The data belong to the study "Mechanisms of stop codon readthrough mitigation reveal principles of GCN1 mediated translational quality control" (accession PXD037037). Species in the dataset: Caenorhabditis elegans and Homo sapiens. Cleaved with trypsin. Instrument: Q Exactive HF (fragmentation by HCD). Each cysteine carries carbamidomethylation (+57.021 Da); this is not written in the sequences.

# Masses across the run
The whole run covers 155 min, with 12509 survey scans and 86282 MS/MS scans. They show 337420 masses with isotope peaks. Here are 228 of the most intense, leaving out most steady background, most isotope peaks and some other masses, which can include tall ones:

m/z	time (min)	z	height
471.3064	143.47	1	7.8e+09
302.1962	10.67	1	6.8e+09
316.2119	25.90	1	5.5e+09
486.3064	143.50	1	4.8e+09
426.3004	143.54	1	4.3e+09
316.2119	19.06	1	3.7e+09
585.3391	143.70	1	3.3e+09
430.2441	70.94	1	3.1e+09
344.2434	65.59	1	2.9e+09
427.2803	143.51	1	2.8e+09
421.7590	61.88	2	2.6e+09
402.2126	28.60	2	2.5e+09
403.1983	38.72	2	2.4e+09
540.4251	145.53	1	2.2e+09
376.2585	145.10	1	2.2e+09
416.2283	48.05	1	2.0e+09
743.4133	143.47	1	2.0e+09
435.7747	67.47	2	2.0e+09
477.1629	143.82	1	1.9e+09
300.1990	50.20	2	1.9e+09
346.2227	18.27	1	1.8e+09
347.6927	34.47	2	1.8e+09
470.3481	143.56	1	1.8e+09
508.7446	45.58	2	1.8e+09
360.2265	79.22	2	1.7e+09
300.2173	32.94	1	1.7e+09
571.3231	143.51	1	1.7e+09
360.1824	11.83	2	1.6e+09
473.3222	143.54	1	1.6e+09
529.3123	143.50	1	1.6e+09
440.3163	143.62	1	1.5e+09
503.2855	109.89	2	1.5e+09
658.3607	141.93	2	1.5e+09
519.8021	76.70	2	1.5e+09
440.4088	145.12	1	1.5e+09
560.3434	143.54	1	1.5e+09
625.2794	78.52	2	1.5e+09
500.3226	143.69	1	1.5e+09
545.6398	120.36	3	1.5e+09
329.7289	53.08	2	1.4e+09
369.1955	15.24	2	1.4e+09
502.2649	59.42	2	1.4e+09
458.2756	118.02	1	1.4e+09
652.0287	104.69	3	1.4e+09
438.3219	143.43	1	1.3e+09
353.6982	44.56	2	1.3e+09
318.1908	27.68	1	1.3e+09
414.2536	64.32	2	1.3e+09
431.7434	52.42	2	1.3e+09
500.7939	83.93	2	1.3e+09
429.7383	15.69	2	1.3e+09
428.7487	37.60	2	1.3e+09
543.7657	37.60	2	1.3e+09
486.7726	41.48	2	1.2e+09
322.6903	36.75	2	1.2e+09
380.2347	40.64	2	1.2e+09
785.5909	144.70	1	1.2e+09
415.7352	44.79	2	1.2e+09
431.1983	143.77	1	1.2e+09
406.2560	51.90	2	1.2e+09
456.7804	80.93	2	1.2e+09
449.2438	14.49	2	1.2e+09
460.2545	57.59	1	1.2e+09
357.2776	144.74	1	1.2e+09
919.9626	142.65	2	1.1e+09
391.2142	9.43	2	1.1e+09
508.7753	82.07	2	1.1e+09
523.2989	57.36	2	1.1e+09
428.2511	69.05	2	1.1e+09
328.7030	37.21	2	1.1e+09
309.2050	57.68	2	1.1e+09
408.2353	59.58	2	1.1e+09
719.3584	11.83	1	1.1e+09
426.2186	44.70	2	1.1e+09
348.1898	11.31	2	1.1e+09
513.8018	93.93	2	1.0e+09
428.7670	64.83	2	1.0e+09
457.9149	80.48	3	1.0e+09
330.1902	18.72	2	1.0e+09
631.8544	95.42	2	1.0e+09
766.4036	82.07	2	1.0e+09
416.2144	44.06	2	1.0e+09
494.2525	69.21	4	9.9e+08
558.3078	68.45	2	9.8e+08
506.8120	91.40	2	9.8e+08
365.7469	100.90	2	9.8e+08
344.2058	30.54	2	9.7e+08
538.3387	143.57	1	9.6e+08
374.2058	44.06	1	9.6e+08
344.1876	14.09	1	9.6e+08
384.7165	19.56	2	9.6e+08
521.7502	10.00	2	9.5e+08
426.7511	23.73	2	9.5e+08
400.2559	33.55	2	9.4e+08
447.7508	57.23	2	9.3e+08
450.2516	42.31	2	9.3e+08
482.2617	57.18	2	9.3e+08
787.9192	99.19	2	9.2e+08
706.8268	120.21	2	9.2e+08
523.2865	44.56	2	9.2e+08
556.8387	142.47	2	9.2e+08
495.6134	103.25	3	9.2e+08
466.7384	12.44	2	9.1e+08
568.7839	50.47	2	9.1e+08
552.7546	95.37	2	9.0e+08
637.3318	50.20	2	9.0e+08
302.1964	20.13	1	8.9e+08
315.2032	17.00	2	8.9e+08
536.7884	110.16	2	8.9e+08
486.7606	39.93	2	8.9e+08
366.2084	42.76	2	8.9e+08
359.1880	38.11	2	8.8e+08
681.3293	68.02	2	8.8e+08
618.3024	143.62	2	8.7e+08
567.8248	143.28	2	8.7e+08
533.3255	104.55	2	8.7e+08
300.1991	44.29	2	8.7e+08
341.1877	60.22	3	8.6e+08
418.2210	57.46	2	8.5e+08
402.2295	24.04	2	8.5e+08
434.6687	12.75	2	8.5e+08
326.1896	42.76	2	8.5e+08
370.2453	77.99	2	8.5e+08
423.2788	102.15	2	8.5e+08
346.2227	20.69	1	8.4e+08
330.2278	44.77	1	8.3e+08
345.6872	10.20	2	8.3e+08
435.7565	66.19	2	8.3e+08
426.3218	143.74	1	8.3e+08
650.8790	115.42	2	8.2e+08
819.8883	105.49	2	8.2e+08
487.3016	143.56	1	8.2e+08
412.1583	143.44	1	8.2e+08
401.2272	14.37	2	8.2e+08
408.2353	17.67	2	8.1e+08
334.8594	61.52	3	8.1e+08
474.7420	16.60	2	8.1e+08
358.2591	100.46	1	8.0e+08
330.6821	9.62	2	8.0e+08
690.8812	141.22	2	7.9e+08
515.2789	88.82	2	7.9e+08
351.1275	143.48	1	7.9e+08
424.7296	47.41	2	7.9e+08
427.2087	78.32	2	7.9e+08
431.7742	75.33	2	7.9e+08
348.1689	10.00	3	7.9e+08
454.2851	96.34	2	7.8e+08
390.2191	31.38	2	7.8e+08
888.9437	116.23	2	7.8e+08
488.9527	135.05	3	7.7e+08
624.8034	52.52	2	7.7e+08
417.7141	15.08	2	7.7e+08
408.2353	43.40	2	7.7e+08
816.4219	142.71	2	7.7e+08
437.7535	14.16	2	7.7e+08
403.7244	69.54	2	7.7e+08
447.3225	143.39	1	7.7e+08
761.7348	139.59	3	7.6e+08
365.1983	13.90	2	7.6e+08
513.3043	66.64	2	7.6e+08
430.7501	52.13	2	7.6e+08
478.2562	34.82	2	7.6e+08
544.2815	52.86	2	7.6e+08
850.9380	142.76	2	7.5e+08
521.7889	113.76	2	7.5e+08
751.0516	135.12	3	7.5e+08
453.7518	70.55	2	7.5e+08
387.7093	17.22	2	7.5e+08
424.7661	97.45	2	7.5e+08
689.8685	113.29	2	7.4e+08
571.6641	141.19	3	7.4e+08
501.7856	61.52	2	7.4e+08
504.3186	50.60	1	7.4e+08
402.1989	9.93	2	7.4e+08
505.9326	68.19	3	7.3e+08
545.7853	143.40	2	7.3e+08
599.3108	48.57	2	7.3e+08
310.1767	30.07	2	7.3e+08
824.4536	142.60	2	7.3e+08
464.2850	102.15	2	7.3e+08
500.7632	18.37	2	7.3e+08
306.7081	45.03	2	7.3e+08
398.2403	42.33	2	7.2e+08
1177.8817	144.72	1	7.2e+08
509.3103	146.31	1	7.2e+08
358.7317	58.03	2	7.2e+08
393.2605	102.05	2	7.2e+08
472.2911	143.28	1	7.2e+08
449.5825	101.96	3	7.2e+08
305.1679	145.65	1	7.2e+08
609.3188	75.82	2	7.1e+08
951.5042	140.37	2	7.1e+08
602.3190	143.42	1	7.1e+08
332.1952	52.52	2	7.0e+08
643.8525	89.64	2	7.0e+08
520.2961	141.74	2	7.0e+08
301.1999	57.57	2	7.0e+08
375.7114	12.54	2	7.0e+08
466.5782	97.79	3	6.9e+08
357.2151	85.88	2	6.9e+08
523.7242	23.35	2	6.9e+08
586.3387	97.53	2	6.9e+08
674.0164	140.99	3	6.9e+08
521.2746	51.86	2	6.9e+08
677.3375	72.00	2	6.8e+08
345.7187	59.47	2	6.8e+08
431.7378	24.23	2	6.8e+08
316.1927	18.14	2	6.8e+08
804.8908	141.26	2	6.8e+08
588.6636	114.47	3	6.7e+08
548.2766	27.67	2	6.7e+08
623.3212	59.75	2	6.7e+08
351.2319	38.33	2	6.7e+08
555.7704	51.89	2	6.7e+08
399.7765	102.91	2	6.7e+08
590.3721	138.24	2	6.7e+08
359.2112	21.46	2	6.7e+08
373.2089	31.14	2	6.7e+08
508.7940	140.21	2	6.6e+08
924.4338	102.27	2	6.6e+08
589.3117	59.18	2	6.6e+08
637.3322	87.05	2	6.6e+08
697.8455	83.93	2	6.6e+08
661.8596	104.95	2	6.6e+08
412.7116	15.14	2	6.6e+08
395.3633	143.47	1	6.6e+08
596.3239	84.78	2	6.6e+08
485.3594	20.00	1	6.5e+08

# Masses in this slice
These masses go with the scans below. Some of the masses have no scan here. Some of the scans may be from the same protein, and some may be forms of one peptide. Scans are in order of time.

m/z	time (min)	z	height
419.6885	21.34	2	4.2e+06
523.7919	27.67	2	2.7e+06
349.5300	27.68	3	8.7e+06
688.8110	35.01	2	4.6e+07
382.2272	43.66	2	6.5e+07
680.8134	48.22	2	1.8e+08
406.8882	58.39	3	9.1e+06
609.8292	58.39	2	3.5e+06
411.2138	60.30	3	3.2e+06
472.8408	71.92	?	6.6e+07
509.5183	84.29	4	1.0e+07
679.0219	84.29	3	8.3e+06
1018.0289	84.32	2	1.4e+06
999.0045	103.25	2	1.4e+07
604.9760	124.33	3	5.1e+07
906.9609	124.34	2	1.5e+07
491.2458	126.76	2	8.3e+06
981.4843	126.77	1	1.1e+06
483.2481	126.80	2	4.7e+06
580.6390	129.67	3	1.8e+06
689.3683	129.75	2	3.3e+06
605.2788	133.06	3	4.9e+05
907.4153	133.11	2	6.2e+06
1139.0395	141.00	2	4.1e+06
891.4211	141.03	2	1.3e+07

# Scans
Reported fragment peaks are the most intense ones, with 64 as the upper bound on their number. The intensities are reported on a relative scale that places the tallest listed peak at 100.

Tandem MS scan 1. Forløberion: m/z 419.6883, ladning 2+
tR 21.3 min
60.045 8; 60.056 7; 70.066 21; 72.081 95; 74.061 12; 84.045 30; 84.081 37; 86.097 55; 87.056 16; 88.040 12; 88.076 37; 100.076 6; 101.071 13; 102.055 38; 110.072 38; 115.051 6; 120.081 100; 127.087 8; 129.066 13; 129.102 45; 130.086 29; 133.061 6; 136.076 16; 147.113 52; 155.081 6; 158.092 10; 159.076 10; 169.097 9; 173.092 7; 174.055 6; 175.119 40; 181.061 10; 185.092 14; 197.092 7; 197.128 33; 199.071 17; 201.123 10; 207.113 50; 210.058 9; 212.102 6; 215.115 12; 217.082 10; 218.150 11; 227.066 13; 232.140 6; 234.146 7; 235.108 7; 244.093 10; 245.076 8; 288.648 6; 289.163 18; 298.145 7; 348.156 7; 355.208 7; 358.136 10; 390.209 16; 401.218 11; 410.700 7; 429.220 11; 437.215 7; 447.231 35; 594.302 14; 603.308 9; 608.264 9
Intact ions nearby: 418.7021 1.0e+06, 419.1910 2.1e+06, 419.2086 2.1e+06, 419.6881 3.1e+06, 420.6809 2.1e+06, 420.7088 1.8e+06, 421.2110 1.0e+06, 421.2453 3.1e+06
Matched peaks:
immonium T 74.061
immonium E-18 84.045
immonium D 88.040
a1 102.055
immonium F 120.081
y1-17 158.092
y1 175.119
y2-17 215.115
a2 217.082
b2-18 227.066
y2 232.140
b2 245.076
y6-18^2 288.648
y3 289.163
y4 390.209
y5-18 429.220
y5 447.231
y6 594.302
Candidates, best first:
1. EDFGTGGR (99%)
From: Glucose-6-phosphate 1-dehydrogenase (gspd-1, Q27464)

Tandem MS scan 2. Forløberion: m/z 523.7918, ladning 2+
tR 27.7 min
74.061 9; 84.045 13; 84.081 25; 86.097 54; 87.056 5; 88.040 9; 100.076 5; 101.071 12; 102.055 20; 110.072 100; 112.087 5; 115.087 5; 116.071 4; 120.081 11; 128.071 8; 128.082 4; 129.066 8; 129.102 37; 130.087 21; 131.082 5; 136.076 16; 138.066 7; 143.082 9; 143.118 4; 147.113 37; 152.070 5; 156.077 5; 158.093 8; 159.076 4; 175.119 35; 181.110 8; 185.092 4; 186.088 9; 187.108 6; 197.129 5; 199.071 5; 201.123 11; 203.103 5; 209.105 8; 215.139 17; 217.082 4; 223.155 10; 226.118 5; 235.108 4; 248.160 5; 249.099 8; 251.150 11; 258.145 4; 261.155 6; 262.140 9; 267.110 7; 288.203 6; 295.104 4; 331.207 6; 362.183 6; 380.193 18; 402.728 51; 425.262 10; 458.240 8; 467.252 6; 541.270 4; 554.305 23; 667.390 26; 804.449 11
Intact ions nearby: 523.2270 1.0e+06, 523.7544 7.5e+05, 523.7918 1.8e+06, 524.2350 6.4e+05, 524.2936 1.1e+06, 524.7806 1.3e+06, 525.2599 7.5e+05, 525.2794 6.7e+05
Matched peaks:
immonium E-18 84.045
immonium L/I 86.097
immonium E 102.055
immonium H 110.072
immonium R-17 112.087
y1-17 158.093
y1 175.119
a2 215.139
int HL-28 223.155
int EH-18 249.099
int HL 251.150
int EH 267.110
y2 288.203
b3-18 362.183
b3 380.193
y6^2 402.728
y3 425.262
y7-18^2 458.240
y7^2 467.252
y4 554.305
y5 667.390
y6 804.449
Candidates, best first:
1. LEHLEHIR (99%)
From: Inositol-3-phosphate synthase (inos-1, G5ED01)

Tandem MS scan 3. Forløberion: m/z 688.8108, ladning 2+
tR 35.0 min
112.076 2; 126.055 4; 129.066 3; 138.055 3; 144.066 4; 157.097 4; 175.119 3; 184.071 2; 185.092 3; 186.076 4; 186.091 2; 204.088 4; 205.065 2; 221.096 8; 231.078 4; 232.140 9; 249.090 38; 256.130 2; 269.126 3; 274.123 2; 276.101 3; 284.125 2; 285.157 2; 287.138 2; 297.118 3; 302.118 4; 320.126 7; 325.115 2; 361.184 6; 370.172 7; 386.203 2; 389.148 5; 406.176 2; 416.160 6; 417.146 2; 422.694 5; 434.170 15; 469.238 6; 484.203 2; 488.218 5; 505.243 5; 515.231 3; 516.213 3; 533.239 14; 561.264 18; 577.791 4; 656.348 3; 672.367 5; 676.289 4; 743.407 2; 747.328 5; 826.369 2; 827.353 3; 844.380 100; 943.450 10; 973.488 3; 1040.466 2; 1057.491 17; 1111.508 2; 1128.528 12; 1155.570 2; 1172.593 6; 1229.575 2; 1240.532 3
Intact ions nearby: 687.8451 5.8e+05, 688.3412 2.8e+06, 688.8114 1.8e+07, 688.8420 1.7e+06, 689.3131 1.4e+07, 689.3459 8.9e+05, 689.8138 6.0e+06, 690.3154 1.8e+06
Matched peaks:
y1 175.119
b2-64 185.092
a2 221.096
b2-18 231.078
y2 232.140
b2 249.090
b3-64 256.130
int PAD 284.125
int ANV 285.157
b3-18 302.118
b3 320.126
y3 361.184
b4-64 370.172
int TANV 386.203
a4 406.176
b4-18 416.160
b4-17 417.146
y8^2 422.694
b4 434.170
b5-64 469.238
int PADAE 484.203
a5 505.243
b5-18 515.231
b5-17 516.213
b5 533.239
y5 561.264
y6 676.289
y7 747.328
y8-18 826.369
y8-17 827.353
y8 844.380
y9 943.450
y10-17 1040.466
y10 1057.491
y11-17 1111.508
y11 1128.528
y12 1229.575
Candidates, best first:
1. M[Oxidation]TANVPADAEEGR (99%)
From: Plasma membrane proteolipid 3 (CELE_T23B3.2, P91491)

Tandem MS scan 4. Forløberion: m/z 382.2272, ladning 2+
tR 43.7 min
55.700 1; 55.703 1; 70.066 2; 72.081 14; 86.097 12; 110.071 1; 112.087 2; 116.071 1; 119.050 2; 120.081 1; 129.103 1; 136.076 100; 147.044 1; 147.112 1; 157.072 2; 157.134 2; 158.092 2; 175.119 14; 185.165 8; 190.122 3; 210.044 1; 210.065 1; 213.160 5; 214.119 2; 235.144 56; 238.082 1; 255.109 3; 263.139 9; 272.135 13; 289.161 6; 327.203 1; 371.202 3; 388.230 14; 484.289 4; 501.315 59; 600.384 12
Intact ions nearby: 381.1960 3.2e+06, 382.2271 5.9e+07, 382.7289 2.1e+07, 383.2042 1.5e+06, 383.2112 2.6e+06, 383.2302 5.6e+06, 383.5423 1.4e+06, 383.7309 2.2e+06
Matched peaks:
immonium V 72.081
immonium L/I 86.097
immonium R-17 112.087
immonium Y 136.076
y1-17 158.092
y1 175.119
int VL-28 185.165
int VL 213.160
int GVG 214.119
a2 235.144
b2 263.139
int LGVG 327.203
y4-17 371.202
y4 388.230
y5-17 484.289
y5 501.315
y6 600.384
Candidates, best first:
1. YVLGVGR (75%)
From: SWIM-type domain-containing protein (C35B1.2, D3NQ89), if the peptide is right

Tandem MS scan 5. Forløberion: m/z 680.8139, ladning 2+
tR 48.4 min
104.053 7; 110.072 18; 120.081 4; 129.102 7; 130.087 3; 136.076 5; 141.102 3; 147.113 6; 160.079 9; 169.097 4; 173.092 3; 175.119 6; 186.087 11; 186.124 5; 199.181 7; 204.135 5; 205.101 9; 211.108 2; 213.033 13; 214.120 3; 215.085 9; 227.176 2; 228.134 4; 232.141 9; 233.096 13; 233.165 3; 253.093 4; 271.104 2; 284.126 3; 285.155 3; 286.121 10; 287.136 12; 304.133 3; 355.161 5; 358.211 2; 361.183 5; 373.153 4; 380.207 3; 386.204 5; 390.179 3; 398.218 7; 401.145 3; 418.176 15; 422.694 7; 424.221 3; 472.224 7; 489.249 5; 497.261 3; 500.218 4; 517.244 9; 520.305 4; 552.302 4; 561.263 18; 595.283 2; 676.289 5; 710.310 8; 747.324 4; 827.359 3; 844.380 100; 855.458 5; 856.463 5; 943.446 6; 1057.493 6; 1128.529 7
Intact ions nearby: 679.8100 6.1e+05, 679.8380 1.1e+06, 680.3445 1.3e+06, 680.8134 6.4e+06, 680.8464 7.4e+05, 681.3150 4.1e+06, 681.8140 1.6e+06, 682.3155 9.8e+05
Against scan 3, the neutral mass is about 15.99 Da lighter. Recurring here: that scan's y5, y6, y7, y8, y8^2, y9, y10 and y11. Moved by the same mass: that scan's b2 to 233.096, b3 to 304.133, b4 to 418.176, b5 to 517.244.
Matched peaks:
immonium M 104.053
int PA-28 141.102
int PA 169.097
int TA 173.092
y1 175.119
int AN 186.087
int NV-28 186.124
a2 205.101
int NV 214.120
b2-18 215.085
y2 232.141
b2 233.096
int PAD 284.126
int ANV 285.155
b3-18 286.121
int TAN 287.136
b3 304.133
int PADA 355.161
y3 361.183
int TANV 386.204
a4 390.179
b4-17 401.145
b4 418.176
y8^2 422.694
y9^2 472.224
a5 489.249
b5-17 500.218
b5 517.244
y5 561.263
y6 676.289
y7 747.324
y8-17 827.359
y8 844.380
y9 943.446
y10 1057.493
y11 1128.529
Candidates, best first:
1. MTANVPADAEEGR (99%)
From: Plasma membrane proteolipid 3 (CELE_T23B3.2, P91491)

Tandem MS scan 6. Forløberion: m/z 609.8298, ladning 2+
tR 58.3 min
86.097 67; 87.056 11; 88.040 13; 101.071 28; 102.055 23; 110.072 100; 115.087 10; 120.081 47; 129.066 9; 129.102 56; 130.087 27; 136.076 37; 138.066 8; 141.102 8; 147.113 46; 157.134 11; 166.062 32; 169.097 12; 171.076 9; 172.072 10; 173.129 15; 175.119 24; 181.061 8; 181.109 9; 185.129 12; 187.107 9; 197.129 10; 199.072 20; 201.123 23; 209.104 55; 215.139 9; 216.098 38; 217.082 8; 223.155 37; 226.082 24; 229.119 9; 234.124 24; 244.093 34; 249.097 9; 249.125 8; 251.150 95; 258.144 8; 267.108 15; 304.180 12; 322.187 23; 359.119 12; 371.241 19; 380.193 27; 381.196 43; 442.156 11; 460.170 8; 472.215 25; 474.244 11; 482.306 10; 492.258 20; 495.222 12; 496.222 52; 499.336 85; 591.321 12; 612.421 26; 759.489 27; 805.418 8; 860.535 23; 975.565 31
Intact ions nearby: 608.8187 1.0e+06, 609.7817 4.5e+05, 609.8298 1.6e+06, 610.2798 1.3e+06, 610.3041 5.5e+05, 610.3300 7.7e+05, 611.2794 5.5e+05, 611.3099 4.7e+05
Matched peaks:
immonium L/I 86.097
a1 87.056
immonium D 88.040
immonium E 102.055
immonium F 120.081
y1-18 129.102
y1-17 130.087
y1 147.113
a2 216.098
b2-18 226.082
b2 244.093
b3 359.119
b4-18 442.156
b4 460.170
y4-17 482.306
y4 499.336
y5 612.421
y6 759.489
y7 860.535
y8 975.565
Candidates, best first:
1. NEDTFIPVRK (99%)
From: Ig-like domain-containing protein (wrk-1, Q5WRR1)

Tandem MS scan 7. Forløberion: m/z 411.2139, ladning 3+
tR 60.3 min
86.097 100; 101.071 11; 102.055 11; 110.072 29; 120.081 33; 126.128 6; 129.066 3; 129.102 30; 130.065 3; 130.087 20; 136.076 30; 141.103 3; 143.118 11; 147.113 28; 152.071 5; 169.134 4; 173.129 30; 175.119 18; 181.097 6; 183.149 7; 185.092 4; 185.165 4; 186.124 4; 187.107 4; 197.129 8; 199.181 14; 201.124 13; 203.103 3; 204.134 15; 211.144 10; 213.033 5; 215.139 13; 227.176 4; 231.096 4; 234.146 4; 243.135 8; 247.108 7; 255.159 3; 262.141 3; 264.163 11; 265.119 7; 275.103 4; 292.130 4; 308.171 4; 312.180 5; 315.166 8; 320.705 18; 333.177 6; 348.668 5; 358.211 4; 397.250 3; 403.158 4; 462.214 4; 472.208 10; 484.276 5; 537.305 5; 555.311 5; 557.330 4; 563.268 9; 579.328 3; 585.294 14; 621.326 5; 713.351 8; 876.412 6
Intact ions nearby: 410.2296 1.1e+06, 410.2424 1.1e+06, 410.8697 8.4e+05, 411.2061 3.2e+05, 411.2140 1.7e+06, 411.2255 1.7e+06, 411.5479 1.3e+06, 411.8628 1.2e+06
Matched peaks:
immonium L/I 86.097
immonium Q 101.071
immonium E 102.055
immonium H 110.072
immonium Y 136.076
y1 175.119
a2 199.181
b2 227.176
y2 312.180
y5-17^2 348.668
y3 472.208
y4 585.294
y5 713.351
y6 876.412
Candidates, best first:
1. ILEYQLCHR (99%)
From: Ig-like domain-containing protein (wrk-1, Q5WRR1)

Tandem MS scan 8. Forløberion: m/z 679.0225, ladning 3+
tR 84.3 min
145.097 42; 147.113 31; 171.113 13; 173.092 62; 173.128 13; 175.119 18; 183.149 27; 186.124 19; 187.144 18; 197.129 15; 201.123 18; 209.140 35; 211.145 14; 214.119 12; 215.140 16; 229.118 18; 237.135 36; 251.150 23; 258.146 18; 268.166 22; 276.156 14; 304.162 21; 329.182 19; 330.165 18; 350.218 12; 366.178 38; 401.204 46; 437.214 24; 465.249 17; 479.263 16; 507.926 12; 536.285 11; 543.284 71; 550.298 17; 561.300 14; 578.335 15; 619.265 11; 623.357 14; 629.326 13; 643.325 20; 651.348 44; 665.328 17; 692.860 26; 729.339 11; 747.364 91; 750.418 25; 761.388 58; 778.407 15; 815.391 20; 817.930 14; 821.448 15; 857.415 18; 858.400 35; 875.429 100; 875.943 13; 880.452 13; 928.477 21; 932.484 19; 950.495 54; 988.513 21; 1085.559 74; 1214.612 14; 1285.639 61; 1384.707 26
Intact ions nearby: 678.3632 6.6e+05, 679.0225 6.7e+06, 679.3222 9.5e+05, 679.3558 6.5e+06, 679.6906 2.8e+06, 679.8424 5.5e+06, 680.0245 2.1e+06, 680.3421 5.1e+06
Matched peaks:
a2 145.097
y1 147.113
int VA 171.113
b2 173.092
int PL-28 183.149
int TI-28 187.144
int TI-18 197.129
int ID-28 201.123
int HV-28 209.140
int PL 211.145
int TI 215.140
int ID 229.118
int HV 237.135
int IH 251.150
y2-18 258.146
b3-18 268.166
y2 276.156
int TID 330.165
int IHV 350.218
int DIH 366.178
b4 401.204
int HVAE 437.214
int DIHV 465.249
int IDIH 479.263
y9^2 543.284
y4 561.300
a6 623.357
y11^2 643.325
b6 651.348
y12^2 692.860
y6 747.364
b7 750.418
y13^2 761.388
y14^2 817.930
b8 821.448
y7-18 857.415
y7-17 858.400
y7 875.429
b16^2 880.452
b9-18 932.484
b9 950.495
y8 988.513
y9 1085.559
y10 1214.612
y11 1285.639
y12 1384.707
Candidates, best first:
1. ATIDIHVAEPLQGEREEK (99%)
From: Ig-like domain-containing protein (wrk-1, Q5WRR1)

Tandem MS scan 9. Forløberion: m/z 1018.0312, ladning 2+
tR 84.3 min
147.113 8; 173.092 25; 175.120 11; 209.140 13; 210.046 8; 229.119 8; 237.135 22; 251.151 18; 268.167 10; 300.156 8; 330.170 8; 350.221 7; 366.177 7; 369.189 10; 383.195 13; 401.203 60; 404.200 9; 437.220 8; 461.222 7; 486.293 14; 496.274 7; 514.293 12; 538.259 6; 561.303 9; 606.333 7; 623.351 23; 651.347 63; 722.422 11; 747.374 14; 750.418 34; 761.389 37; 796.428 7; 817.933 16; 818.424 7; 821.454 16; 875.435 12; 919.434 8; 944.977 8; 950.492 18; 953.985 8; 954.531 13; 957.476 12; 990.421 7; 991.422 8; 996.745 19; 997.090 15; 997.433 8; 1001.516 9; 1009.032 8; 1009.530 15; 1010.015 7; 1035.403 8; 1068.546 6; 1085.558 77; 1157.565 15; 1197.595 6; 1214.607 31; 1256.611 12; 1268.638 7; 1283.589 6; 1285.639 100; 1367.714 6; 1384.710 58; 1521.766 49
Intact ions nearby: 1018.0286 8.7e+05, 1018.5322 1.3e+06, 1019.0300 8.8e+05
The same neutral mass as scan 8, at another charge and at about the same time. Recurring here: that scan's y6, y7, y9, y10, y11, y12, y13^2 and y14^2.
Matched peaks:
y1 147.113
b2 173.092
int HV-28 209.140
int ID 229.119
int HV 237.135
int IH 251.151
b3-18 268.167
int VAE 300.156
int TID 330.170
int IHV 350.221
int DIH 366.177
b4-18 383.195
b4 401.203
a5 486.293
b5-18 496.274
b5 514.293
y4 561.303
a6 623.351
b6 651.347
a7 722.422
y6 747.374
b7 750.418
y13^2 761.389
y14^2 817.933
b8 821.454
y7 875.435
b17^2 944.977
b9 950.492
prec-18^2 1009.032
prec-17^2 1009.530
y9-17 1068.546
y9 1085.558
y10-17 1197.595
y10 1214.607
y11 1285.639
y12 1384.710
y13 1521.766
Candidates, best first:
1. ATIDIHVAEPLQGEREEK (99%)
From: Ig-like domain-containing protein (wrk-1, Q5WRR1)

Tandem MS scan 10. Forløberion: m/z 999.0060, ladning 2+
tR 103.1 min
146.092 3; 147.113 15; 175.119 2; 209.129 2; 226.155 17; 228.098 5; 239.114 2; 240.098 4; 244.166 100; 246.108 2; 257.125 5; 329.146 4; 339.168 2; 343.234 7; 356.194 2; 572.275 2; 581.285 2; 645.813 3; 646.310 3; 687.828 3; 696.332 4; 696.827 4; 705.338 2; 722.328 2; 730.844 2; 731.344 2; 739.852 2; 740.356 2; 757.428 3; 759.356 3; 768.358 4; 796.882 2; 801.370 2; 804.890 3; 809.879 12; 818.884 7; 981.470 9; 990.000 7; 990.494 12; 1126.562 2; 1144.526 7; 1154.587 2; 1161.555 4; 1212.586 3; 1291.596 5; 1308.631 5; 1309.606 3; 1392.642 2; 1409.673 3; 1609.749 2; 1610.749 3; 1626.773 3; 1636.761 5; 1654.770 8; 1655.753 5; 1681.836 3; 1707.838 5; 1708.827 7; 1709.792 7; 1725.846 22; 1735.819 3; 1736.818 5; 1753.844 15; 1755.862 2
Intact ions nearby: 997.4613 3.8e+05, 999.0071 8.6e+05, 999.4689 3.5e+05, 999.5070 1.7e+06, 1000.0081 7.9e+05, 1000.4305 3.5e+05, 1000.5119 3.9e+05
Matched peaks:
y1 147.113
y2-18 226.155
int TSG-18 228.098
b2-18 239.114
b2-17 240.098
y2 244.166
int TSG 246.108
b2 257.125
b3-17 339.168
y3 343.234
b3 356.194
b9-18^2 572.275
b9^2 581.285
b10-18^2 645.813
b10-18^2 isotope 646.310
b11-18^2 696.332
b11-17^2 696.827
b11^2 705.338
b12-18^2 739.852
b12-18^2 isotope 740.356
b13-18^2 768.358
b14-18^2 818.884
b8-17 981.470
prec-18^2 990.000
prec-17^2 990.494
b9-17 1144.526
b9 1161.555
b10-17 1291.596
b10 1308.631
b11-17 1392.642
b11 1409.673
a14 1626.773
b14-18 1636.761
b14 1654.770
a15 1725.846
b15-18 1735.819
b15-17 1736.818
b15 1753.844
Candidates, best first:
1. QQVEDRLEYFTSGTVPK (99%)
From: Nucleolar protein 56 (nol-56, Q21276)

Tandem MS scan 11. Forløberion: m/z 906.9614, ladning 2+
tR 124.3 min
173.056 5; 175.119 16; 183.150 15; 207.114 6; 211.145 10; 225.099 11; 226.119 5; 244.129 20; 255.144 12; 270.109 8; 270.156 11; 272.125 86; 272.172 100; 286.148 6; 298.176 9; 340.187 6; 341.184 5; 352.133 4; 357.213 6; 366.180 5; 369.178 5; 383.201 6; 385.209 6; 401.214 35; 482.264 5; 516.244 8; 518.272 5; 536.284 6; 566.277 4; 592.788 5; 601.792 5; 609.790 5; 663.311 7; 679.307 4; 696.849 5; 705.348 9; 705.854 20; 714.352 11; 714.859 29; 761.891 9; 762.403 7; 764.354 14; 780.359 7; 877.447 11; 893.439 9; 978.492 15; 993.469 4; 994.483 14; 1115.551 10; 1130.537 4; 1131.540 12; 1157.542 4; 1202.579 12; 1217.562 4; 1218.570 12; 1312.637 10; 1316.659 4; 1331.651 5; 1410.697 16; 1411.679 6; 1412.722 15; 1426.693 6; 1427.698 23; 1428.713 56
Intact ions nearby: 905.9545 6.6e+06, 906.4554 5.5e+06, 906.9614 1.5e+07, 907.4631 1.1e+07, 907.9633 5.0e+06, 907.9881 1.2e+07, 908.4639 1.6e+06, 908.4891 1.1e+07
Matched peaks:
b2 173.056
y1 175.119
int LP-28 183.150
int LP 211.145
a3 244.129
y2-17 255.144
b3 272.125
y2 272.172
int PLS 298.176
a4 357.213
y3-18 383.201
b4 385.209
y3 401.214
b5 482.264
y4 516.244
y9^2 566.277
y10^2 609.790
y5 663.311
y12-18^2 705.854
y12^2 714.859
y13-18^2 762.403
y6 764.354
y7 877.447
y8 978.492
y9 1131.540
y10 1218.570
y11 1331.651
y12-18 1410.697
y12-17 1411.679
b13 1412.722
y12 1428.713
Candidates, best first:
1. GDVLPLSH[Oxidation]TITFDEPR (70%)
From: Large ribosomal subunit protein eL13 (rpl-13, P91128), if the peptide is right

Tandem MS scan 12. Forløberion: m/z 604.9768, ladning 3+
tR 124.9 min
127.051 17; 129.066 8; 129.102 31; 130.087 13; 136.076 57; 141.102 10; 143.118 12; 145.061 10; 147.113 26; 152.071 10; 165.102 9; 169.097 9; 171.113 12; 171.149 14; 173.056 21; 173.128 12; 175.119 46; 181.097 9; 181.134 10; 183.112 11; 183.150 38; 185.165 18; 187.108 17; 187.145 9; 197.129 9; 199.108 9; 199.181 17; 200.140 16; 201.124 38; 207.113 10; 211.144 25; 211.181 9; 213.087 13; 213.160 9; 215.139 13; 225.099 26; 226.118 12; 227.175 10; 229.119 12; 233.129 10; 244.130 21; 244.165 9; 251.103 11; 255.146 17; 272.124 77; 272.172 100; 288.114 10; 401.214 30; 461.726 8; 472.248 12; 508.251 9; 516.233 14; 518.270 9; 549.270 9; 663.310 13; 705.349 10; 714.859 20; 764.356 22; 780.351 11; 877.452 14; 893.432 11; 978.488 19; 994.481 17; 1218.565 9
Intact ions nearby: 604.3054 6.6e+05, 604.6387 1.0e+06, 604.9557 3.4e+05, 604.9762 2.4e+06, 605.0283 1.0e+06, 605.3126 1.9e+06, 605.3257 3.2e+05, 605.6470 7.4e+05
Matched peaks: none
Candidates, best first: no confident match

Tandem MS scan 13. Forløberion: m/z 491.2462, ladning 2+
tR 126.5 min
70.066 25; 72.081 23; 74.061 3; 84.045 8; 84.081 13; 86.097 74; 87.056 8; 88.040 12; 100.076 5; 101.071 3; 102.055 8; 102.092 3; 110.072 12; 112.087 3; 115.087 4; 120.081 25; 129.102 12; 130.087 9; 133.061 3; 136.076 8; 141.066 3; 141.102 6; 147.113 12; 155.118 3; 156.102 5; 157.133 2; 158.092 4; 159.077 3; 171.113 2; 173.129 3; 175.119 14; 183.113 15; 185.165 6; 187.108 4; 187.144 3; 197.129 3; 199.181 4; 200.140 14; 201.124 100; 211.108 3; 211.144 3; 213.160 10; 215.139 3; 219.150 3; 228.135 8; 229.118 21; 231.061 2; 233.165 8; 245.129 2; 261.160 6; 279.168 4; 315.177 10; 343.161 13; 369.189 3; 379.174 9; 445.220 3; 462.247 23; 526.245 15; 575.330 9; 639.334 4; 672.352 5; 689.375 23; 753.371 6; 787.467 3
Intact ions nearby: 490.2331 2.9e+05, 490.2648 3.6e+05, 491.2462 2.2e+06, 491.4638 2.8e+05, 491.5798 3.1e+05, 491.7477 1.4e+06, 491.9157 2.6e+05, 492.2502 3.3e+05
Matched peaks:
immonium L/I 86.097
immonium N 87.056
a1 88.040
immonium R-17 112.087
immonium F 120.081
y1-17 158.092
y1 175.119
int IN-28 200.140
a2 201.124
b2-18 211.108
int IN 228.135
b2 229.118
int LF-28 233.165
int LF 261.160
y3-64 315.177
b3 343.161
y3 379.174
y4-64 462.247
y4 526.245
y5-64 575.330
y5 639.334
y6-64 689.375
y6 753.371
Candidates, best first:
1. DINLFGM[Oxidation]R (99%)
From: Nucleolar protein 56 (nol-56, Q21276)

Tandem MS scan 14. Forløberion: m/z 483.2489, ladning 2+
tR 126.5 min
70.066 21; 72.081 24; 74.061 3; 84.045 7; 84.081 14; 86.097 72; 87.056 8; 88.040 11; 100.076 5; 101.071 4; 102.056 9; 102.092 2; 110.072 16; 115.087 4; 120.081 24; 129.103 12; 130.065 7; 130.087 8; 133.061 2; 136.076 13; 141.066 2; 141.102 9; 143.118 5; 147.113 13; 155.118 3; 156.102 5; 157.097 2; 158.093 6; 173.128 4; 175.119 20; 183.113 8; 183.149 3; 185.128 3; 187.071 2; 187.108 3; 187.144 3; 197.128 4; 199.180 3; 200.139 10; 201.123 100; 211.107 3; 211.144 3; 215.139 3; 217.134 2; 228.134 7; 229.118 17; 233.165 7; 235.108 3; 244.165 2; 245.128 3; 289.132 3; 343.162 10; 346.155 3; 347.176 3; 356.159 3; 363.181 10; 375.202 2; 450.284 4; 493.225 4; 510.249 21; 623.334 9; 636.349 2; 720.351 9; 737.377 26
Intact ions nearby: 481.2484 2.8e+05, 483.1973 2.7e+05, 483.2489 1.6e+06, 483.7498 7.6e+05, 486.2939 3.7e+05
Compared with scan 13, this peptide measures about 15.99 Da lighter. Shared peaks include that scan's b2, b3 and y1. Moved by the same mass: that scan's y3 to 363.181, y4 to 510.249, y5 to 623.334, y6 to 737.377.
Matched peaks:
immonium L/I 86.097
immonium N 87.056
a1 88.040
immonium F 120.081
y1-17 158.093
y1 175.119
int IN-28 200.139
a2 201.123
b2-18 211.107
int IN 228.134
b2 229.118
y2-17 289.132
b3 343.162
y3-17 346.155
y3 363.181
int NLF 375.202
y4-17 493.225
y4 510.249
y5 623.334
y6-17 720.351
y6 737.377
Candidates, best first:
1. DINLFGMR (99%)
From: Nucleolar protein 56 (nol-56, Q21276)

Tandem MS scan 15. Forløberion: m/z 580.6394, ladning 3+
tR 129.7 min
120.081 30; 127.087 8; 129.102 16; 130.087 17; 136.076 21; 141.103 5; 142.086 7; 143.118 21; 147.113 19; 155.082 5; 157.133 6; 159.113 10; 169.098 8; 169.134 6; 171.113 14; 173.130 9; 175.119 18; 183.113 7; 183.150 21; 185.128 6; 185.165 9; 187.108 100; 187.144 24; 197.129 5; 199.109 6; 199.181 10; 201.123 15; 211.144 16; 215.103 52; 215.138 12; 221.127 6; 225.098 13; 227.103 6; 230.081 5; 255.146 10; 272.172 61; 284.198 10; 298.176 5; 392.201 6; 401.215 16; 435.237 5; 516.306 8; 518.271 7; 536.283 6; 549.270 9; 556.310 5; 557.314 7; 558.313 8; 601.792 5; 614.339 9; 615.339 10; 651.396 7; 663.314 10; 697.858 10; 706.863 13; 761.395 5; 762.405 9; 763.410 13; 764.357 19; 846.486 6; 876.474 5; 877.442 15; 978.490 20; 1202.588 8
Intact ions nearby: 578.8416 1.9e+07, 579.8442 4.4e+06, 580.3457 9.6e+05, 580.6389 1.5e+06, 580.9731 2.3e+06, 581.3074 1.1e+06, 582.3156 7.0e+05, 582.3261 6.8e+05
Matched peaks:
immonium F 120.081
int LS-28 173.130
y1 175.119
int LS-18 183.113
int LP-28 183.150
a2 187.108
int TI-28 187.144
int TI-18 197.129
int EP-28 199.109
int LS 201.123
int LP 211.144
b2 215.103
int TI 215.138
int SH 225.098
int EP 227.103
y2-17 255.146
y2 272.172
int PLS 298.176
y3 401.215
int PLSH 435.237
int PLSHT 536.283
y9-18^2 549.270
y10^2 601.792
y5 663.314
y12-18^2 697.858
y12^2 706.863
y13^2 763.410
y6 764.357
y7 877.442
y8 978.490
y10 1202.588
Candidates, best first:
1. DVLPLSHTITFDEPR (99%)
From: Large ribosomal subunit protein eL13 (rpl-13, P91128)

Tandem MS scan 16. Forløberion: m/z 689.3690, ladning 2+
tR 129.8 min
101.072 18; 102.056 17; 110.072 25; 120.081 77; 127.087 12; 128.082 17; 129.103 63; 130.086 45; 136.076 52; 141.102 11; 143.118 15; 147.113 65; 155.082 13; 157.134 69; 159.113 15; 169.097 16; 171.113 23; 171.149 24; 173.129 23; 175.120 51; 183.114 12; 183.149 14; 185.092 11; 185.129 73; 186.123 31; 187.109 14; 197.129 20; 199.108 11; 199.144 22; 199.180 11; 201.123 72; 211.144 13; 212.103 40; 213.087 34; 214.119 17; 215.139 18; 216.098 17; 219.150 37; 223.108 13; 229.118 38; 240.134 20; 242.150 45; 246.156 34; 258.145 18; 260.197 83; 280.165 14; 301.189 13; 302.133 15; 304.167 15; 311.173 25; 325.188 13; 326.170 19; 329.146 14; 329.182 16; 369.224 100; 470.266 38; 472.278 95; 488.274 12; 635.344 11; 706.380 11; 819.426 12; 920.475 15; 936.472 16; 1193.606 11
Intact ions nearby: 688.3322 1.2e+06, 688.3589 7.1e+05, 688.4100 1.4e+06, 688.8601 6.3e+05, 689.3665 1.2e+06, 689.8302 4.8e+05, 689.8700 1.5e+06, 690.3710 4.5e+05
Matched peaks:
immonium E 102.056
immonium F 120.081
y1-18 129.103
y1-17 130.086
y1 147.113
a2 157.134
b2 185.129
int AGS 216.098
int GSL-18 240.134
b3 242.150
int GSL 258.145
y2 260.197
a4 301.189
int TEA 302.133
b4-18 311.173
b4 329.182
y4-18 470.266
y4 488.274
y5 635.344
y6 706.380
y8 936.472
y11 1193.606
Candidates, best first:
1. LAGSLTEAFP[Oxidation]DLK (55%)
From: Nucleolar protein 56 (nol-56, Q21276), if the peptide is right

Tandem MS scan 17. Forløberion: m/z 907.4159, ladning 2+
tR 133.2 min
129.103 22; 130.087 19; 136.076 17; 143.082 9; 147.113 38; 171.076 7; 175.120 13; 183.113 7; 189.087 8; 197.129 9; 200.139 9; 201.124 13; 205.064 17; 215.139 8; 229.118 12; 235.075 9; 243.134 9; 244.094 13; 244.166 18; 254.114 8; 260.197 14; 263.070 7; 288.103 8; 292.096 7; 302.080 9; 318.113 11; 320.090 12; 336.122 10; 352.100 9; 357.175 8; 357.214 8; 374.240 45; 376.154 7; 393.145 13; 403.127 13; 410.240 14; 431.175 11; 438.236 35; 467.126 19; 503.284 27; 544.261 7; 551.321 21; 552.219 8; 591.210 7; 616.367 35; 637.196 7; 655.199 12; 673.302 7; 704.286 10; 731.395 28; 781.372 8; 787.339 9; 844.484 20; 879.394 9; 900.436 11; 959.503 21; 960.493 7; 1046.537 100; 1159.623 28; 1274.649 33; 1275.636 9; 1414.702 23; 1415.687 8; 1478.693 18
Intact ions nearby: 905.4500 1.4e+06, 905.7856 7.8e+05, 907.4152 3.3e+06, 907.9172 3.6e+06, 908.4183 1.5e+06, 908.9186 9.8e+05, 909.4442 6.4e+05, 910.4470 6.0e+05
Matched peaks:
y1-18 129.103
y1-17 130.087
y1 147.113
b2-18 171.076
int IS-18 183.113
b2 189.087
int IS 201.124
int M[Oxidation]G 205.064
int LE-28 215.139
int DI 229.118
int SM[Oxidation] 235.075
int LE 243.134
int EN 244.094
y2 260.197
int M[Oxidation]D 263.070
int SM[Oxidation]G 292.096
b3-18 318.113
int GM[Oxidation]D 320.090
b3 336.122
int M[Oxidation]GM[Oxidation] 352.100
int LEN 357.175
y3-17 357.214
y3 374.240
int M[Oxidation]DI 376.154
b4 393.145
int DISD 431.175
int M[Oxidation]GM[Oxidation]D 467.126
y4 503.284
b6-64 591.210
y5 616.367
b6-18 637.196
y6 731.395
y7 844.484
y8 959.503
y9 1046.537
y10 1159.623
y11 1274.649
y13-64 1414.702
y13 1478.693
Candidates, best first:
1. TSM[Oxidation]GM[Oxidation]DISDLDLENIK (99%)
From: Nucleolar protein 56 (nol-56, Q21276)

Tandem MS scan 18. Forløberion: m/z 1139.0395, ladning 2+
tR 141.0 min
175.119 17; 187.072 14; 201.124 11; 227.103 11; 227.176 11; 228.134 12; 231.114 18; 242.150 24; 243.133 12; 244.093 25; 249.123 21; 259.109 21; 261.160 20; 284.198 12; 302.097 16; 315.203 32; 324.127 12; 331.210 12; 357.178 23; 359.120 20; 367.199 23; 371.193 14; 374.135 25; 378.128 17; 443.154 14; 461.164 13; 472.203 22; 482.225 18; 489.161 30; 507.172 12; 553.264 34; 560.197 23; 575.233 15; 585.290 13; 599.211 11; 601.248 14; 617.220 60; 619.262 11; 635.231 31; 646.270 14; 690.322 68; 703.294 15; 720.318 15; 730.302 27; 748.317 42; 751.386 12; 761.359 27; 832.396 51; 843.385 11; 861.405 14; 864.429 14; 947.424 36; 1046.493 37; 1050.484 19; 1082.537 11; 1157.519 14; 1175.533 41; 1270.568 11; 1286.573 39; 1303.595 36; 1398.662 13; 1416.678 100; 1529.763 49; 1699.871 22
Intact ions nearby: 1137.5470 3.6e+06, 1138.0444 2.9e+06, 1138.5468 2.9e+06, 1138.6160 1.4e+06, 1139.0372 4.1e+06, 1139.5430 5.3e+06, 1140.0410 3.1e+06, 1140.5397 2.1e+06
Matched peaks:
int DA 187.072
int LI 227.176
int LQ 242.150
int DAG 244.093
a2 249.123
b2-18 259.109
int GLI 284.198
int DDA 302.097
int QEV 357.178
int DDAG 359.120
y3 367.199
int LQE 371.193
b3-18 374.135
int FDD 378.128
int QEVD 472.203
y4 482.225
b4-18 489.161
b4 507.172
y5 553.264
b5-18 560.197
b6-18 617.220
b6 635.231
y6 690.322
a7 720.318
b7-18 730.302
b7 748.317
y7 761.359
y8 832.396
b8-18 843.385
b8 861.405
y9 947.424
y10 1046.493
y11-18 1157.519
y11 1175.533
y12-17 1286.573
y12 1303.595
y13-18 1398.662
y13 1416.678
y14 1529.763
y16 1699.871
Candidates, best first:
1. EFDDAGLILQEVDAAHADGYK (99%)
From: Nucleolar protein 56 (nol-56, Q21276)

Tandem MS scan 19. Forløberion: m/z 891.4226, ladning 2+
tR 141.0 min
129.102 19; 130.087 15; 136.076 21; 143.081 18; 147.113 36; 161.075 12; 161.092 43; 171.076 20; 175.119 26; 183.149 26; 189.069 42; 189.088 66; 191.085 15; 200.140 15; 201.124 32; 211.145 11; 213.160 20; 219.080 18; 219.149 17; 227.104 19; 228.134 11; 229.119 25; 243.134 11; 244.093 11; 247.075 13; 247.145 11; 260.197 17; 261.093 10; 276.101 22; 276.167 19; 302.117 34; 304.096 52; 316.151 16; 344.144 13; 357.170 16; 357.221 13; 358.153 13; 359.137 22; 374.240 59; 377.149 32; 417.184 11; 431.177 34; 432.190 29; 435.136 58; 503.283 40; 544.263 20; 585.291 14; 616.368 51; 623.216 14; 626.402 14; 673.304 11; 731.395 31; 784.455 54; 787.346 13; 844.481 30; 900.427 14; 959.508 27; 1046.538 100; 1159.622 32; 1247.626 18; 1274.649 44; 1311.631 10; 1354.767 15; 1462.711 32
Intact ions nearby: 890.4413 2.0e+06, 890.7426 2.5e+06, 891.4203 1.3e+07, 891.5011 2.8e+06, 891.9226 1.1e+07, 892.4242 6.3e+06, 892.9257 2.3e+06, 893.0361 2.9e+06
Against scan 17, this peptide measures about 31.99 Da lighter. Shared peaks include scan 17's y4, y5, y6, y7, y8, y9, y10 and y11.
Matched peaks:
y1-18 129.102
y1-17 130.087
y1 147.113
int MG-28 161.075
a2 161.092
b2-18 171.076
int MG 189.069
b2 189.088
int SM-28 191.085
int NI-28 200.140
int IS 201.124
int SM 219.080
int NI 228.134
int DI 229.119
int LE 243.134
int EN 244.093
int MD 247.075
y2 260.197
int SMG 276.101
b3-18 302.117
int GMD 304.096
int DIS 316.151
int DLD 344.144
b4-18 359.137
y3 374.240
b4 377.149
int GMDI 417.184
int DISD 431.177
int MGMD 435.136
y4 503.283
y5 616.368
b6 623.216
y6 731.395
y7 844.481
y8 959.508
y9 1046.538
y10 1159.622
y11 1274.649
y13 1462.711
Candidates, best first:
1. TSMGMDISDLDLENIK (99%)
From: Nucleolar protein 56 (nol-56, Q21276)

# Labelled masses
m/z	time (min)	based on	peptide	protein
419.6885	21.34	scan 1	EDFGTGGR	gspd-1
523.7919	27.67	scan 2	LEHLEHIR	inos-1
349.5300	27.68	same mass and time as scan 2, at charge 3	LEHLEHIR	inos-1
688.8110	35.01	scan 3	M[Oxidation]TANVPADAEEGR	Plasma membrane proteolipid 3 (P91491)
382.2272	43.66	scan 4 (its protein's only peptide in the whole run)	YVLGVGR (uncertain)	C35B1.2, if the peptide is right (rests on one peptide)
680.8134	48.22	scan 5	MTANVPADAEEGR	Plasma membrane proteolipid 3 (P91491)
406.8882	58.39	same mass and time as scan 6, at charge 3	NEDTFIPVRK	wrk-1
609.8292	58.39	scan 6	NEDTFIPVRK	wrk-1
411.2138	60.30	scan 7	ILEYQLCHR	wrk-1
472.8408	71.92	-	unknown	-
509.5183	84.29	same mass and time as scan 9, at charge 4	ATIDIHVAEPLQGEREEK	wrk-1
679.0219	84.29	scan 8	ATIDIHVAEPLQGEREEK	wrk-1
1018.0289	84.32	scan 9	ATIDIHVAEPLQGEREEK	wrk-1
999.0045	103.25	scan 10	QQVEDRLEYFTSGTVPK	nol-56
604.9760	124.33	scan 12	unknown	-
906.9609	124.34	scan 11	GDVLPLSH[Oxidation]TITFDEPR (uncertain)	rpl-13, if the peptide is right
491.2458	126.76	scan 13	DINLFGM[Oxidation]R	nol-56
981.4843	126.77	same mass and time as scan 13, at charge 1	DINLFGM[Oxidation]R	nol-56
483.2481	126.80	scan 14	DINLFGMR	nol-56
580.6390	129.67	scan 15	DVLPLSHTITFDEPR	rpl-13
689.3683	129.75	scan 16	LAGSLTEAFP[Oxidation]DLK (uncertain)	nol-56, if the peptide is right
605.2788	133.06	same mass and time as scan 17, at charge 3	TSM[Oxidation]GM[Oxidation]DISDLDLENIK	nol-56
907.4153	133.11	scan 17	TSM[Oxidation]GM[Oxidation]DISDLDLENIK	nol-56
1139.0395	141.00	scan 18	EFDDAGLILQEVDAAHADGYK	nol-56
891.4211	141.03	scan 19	TSMGMDISDLDLENIK	nol-56

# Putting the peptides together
- Scans 6, 7, 8 and 9: 3 peptides of Ig-like domain-containing protein (wrk-1, Q5WRR1). These scans cover residues 206-223, 228-237 and 345-353 of its 452 residues.
- Scans 10, 13, 14, 17, 18 and 19: 4 peptides of Nucleolar protein 56 (nol-56, Q21276). These scans cover residues 23-43, 184-191, 256-271 and 405-421 of its 486 residues. Scan 16 may belong here too.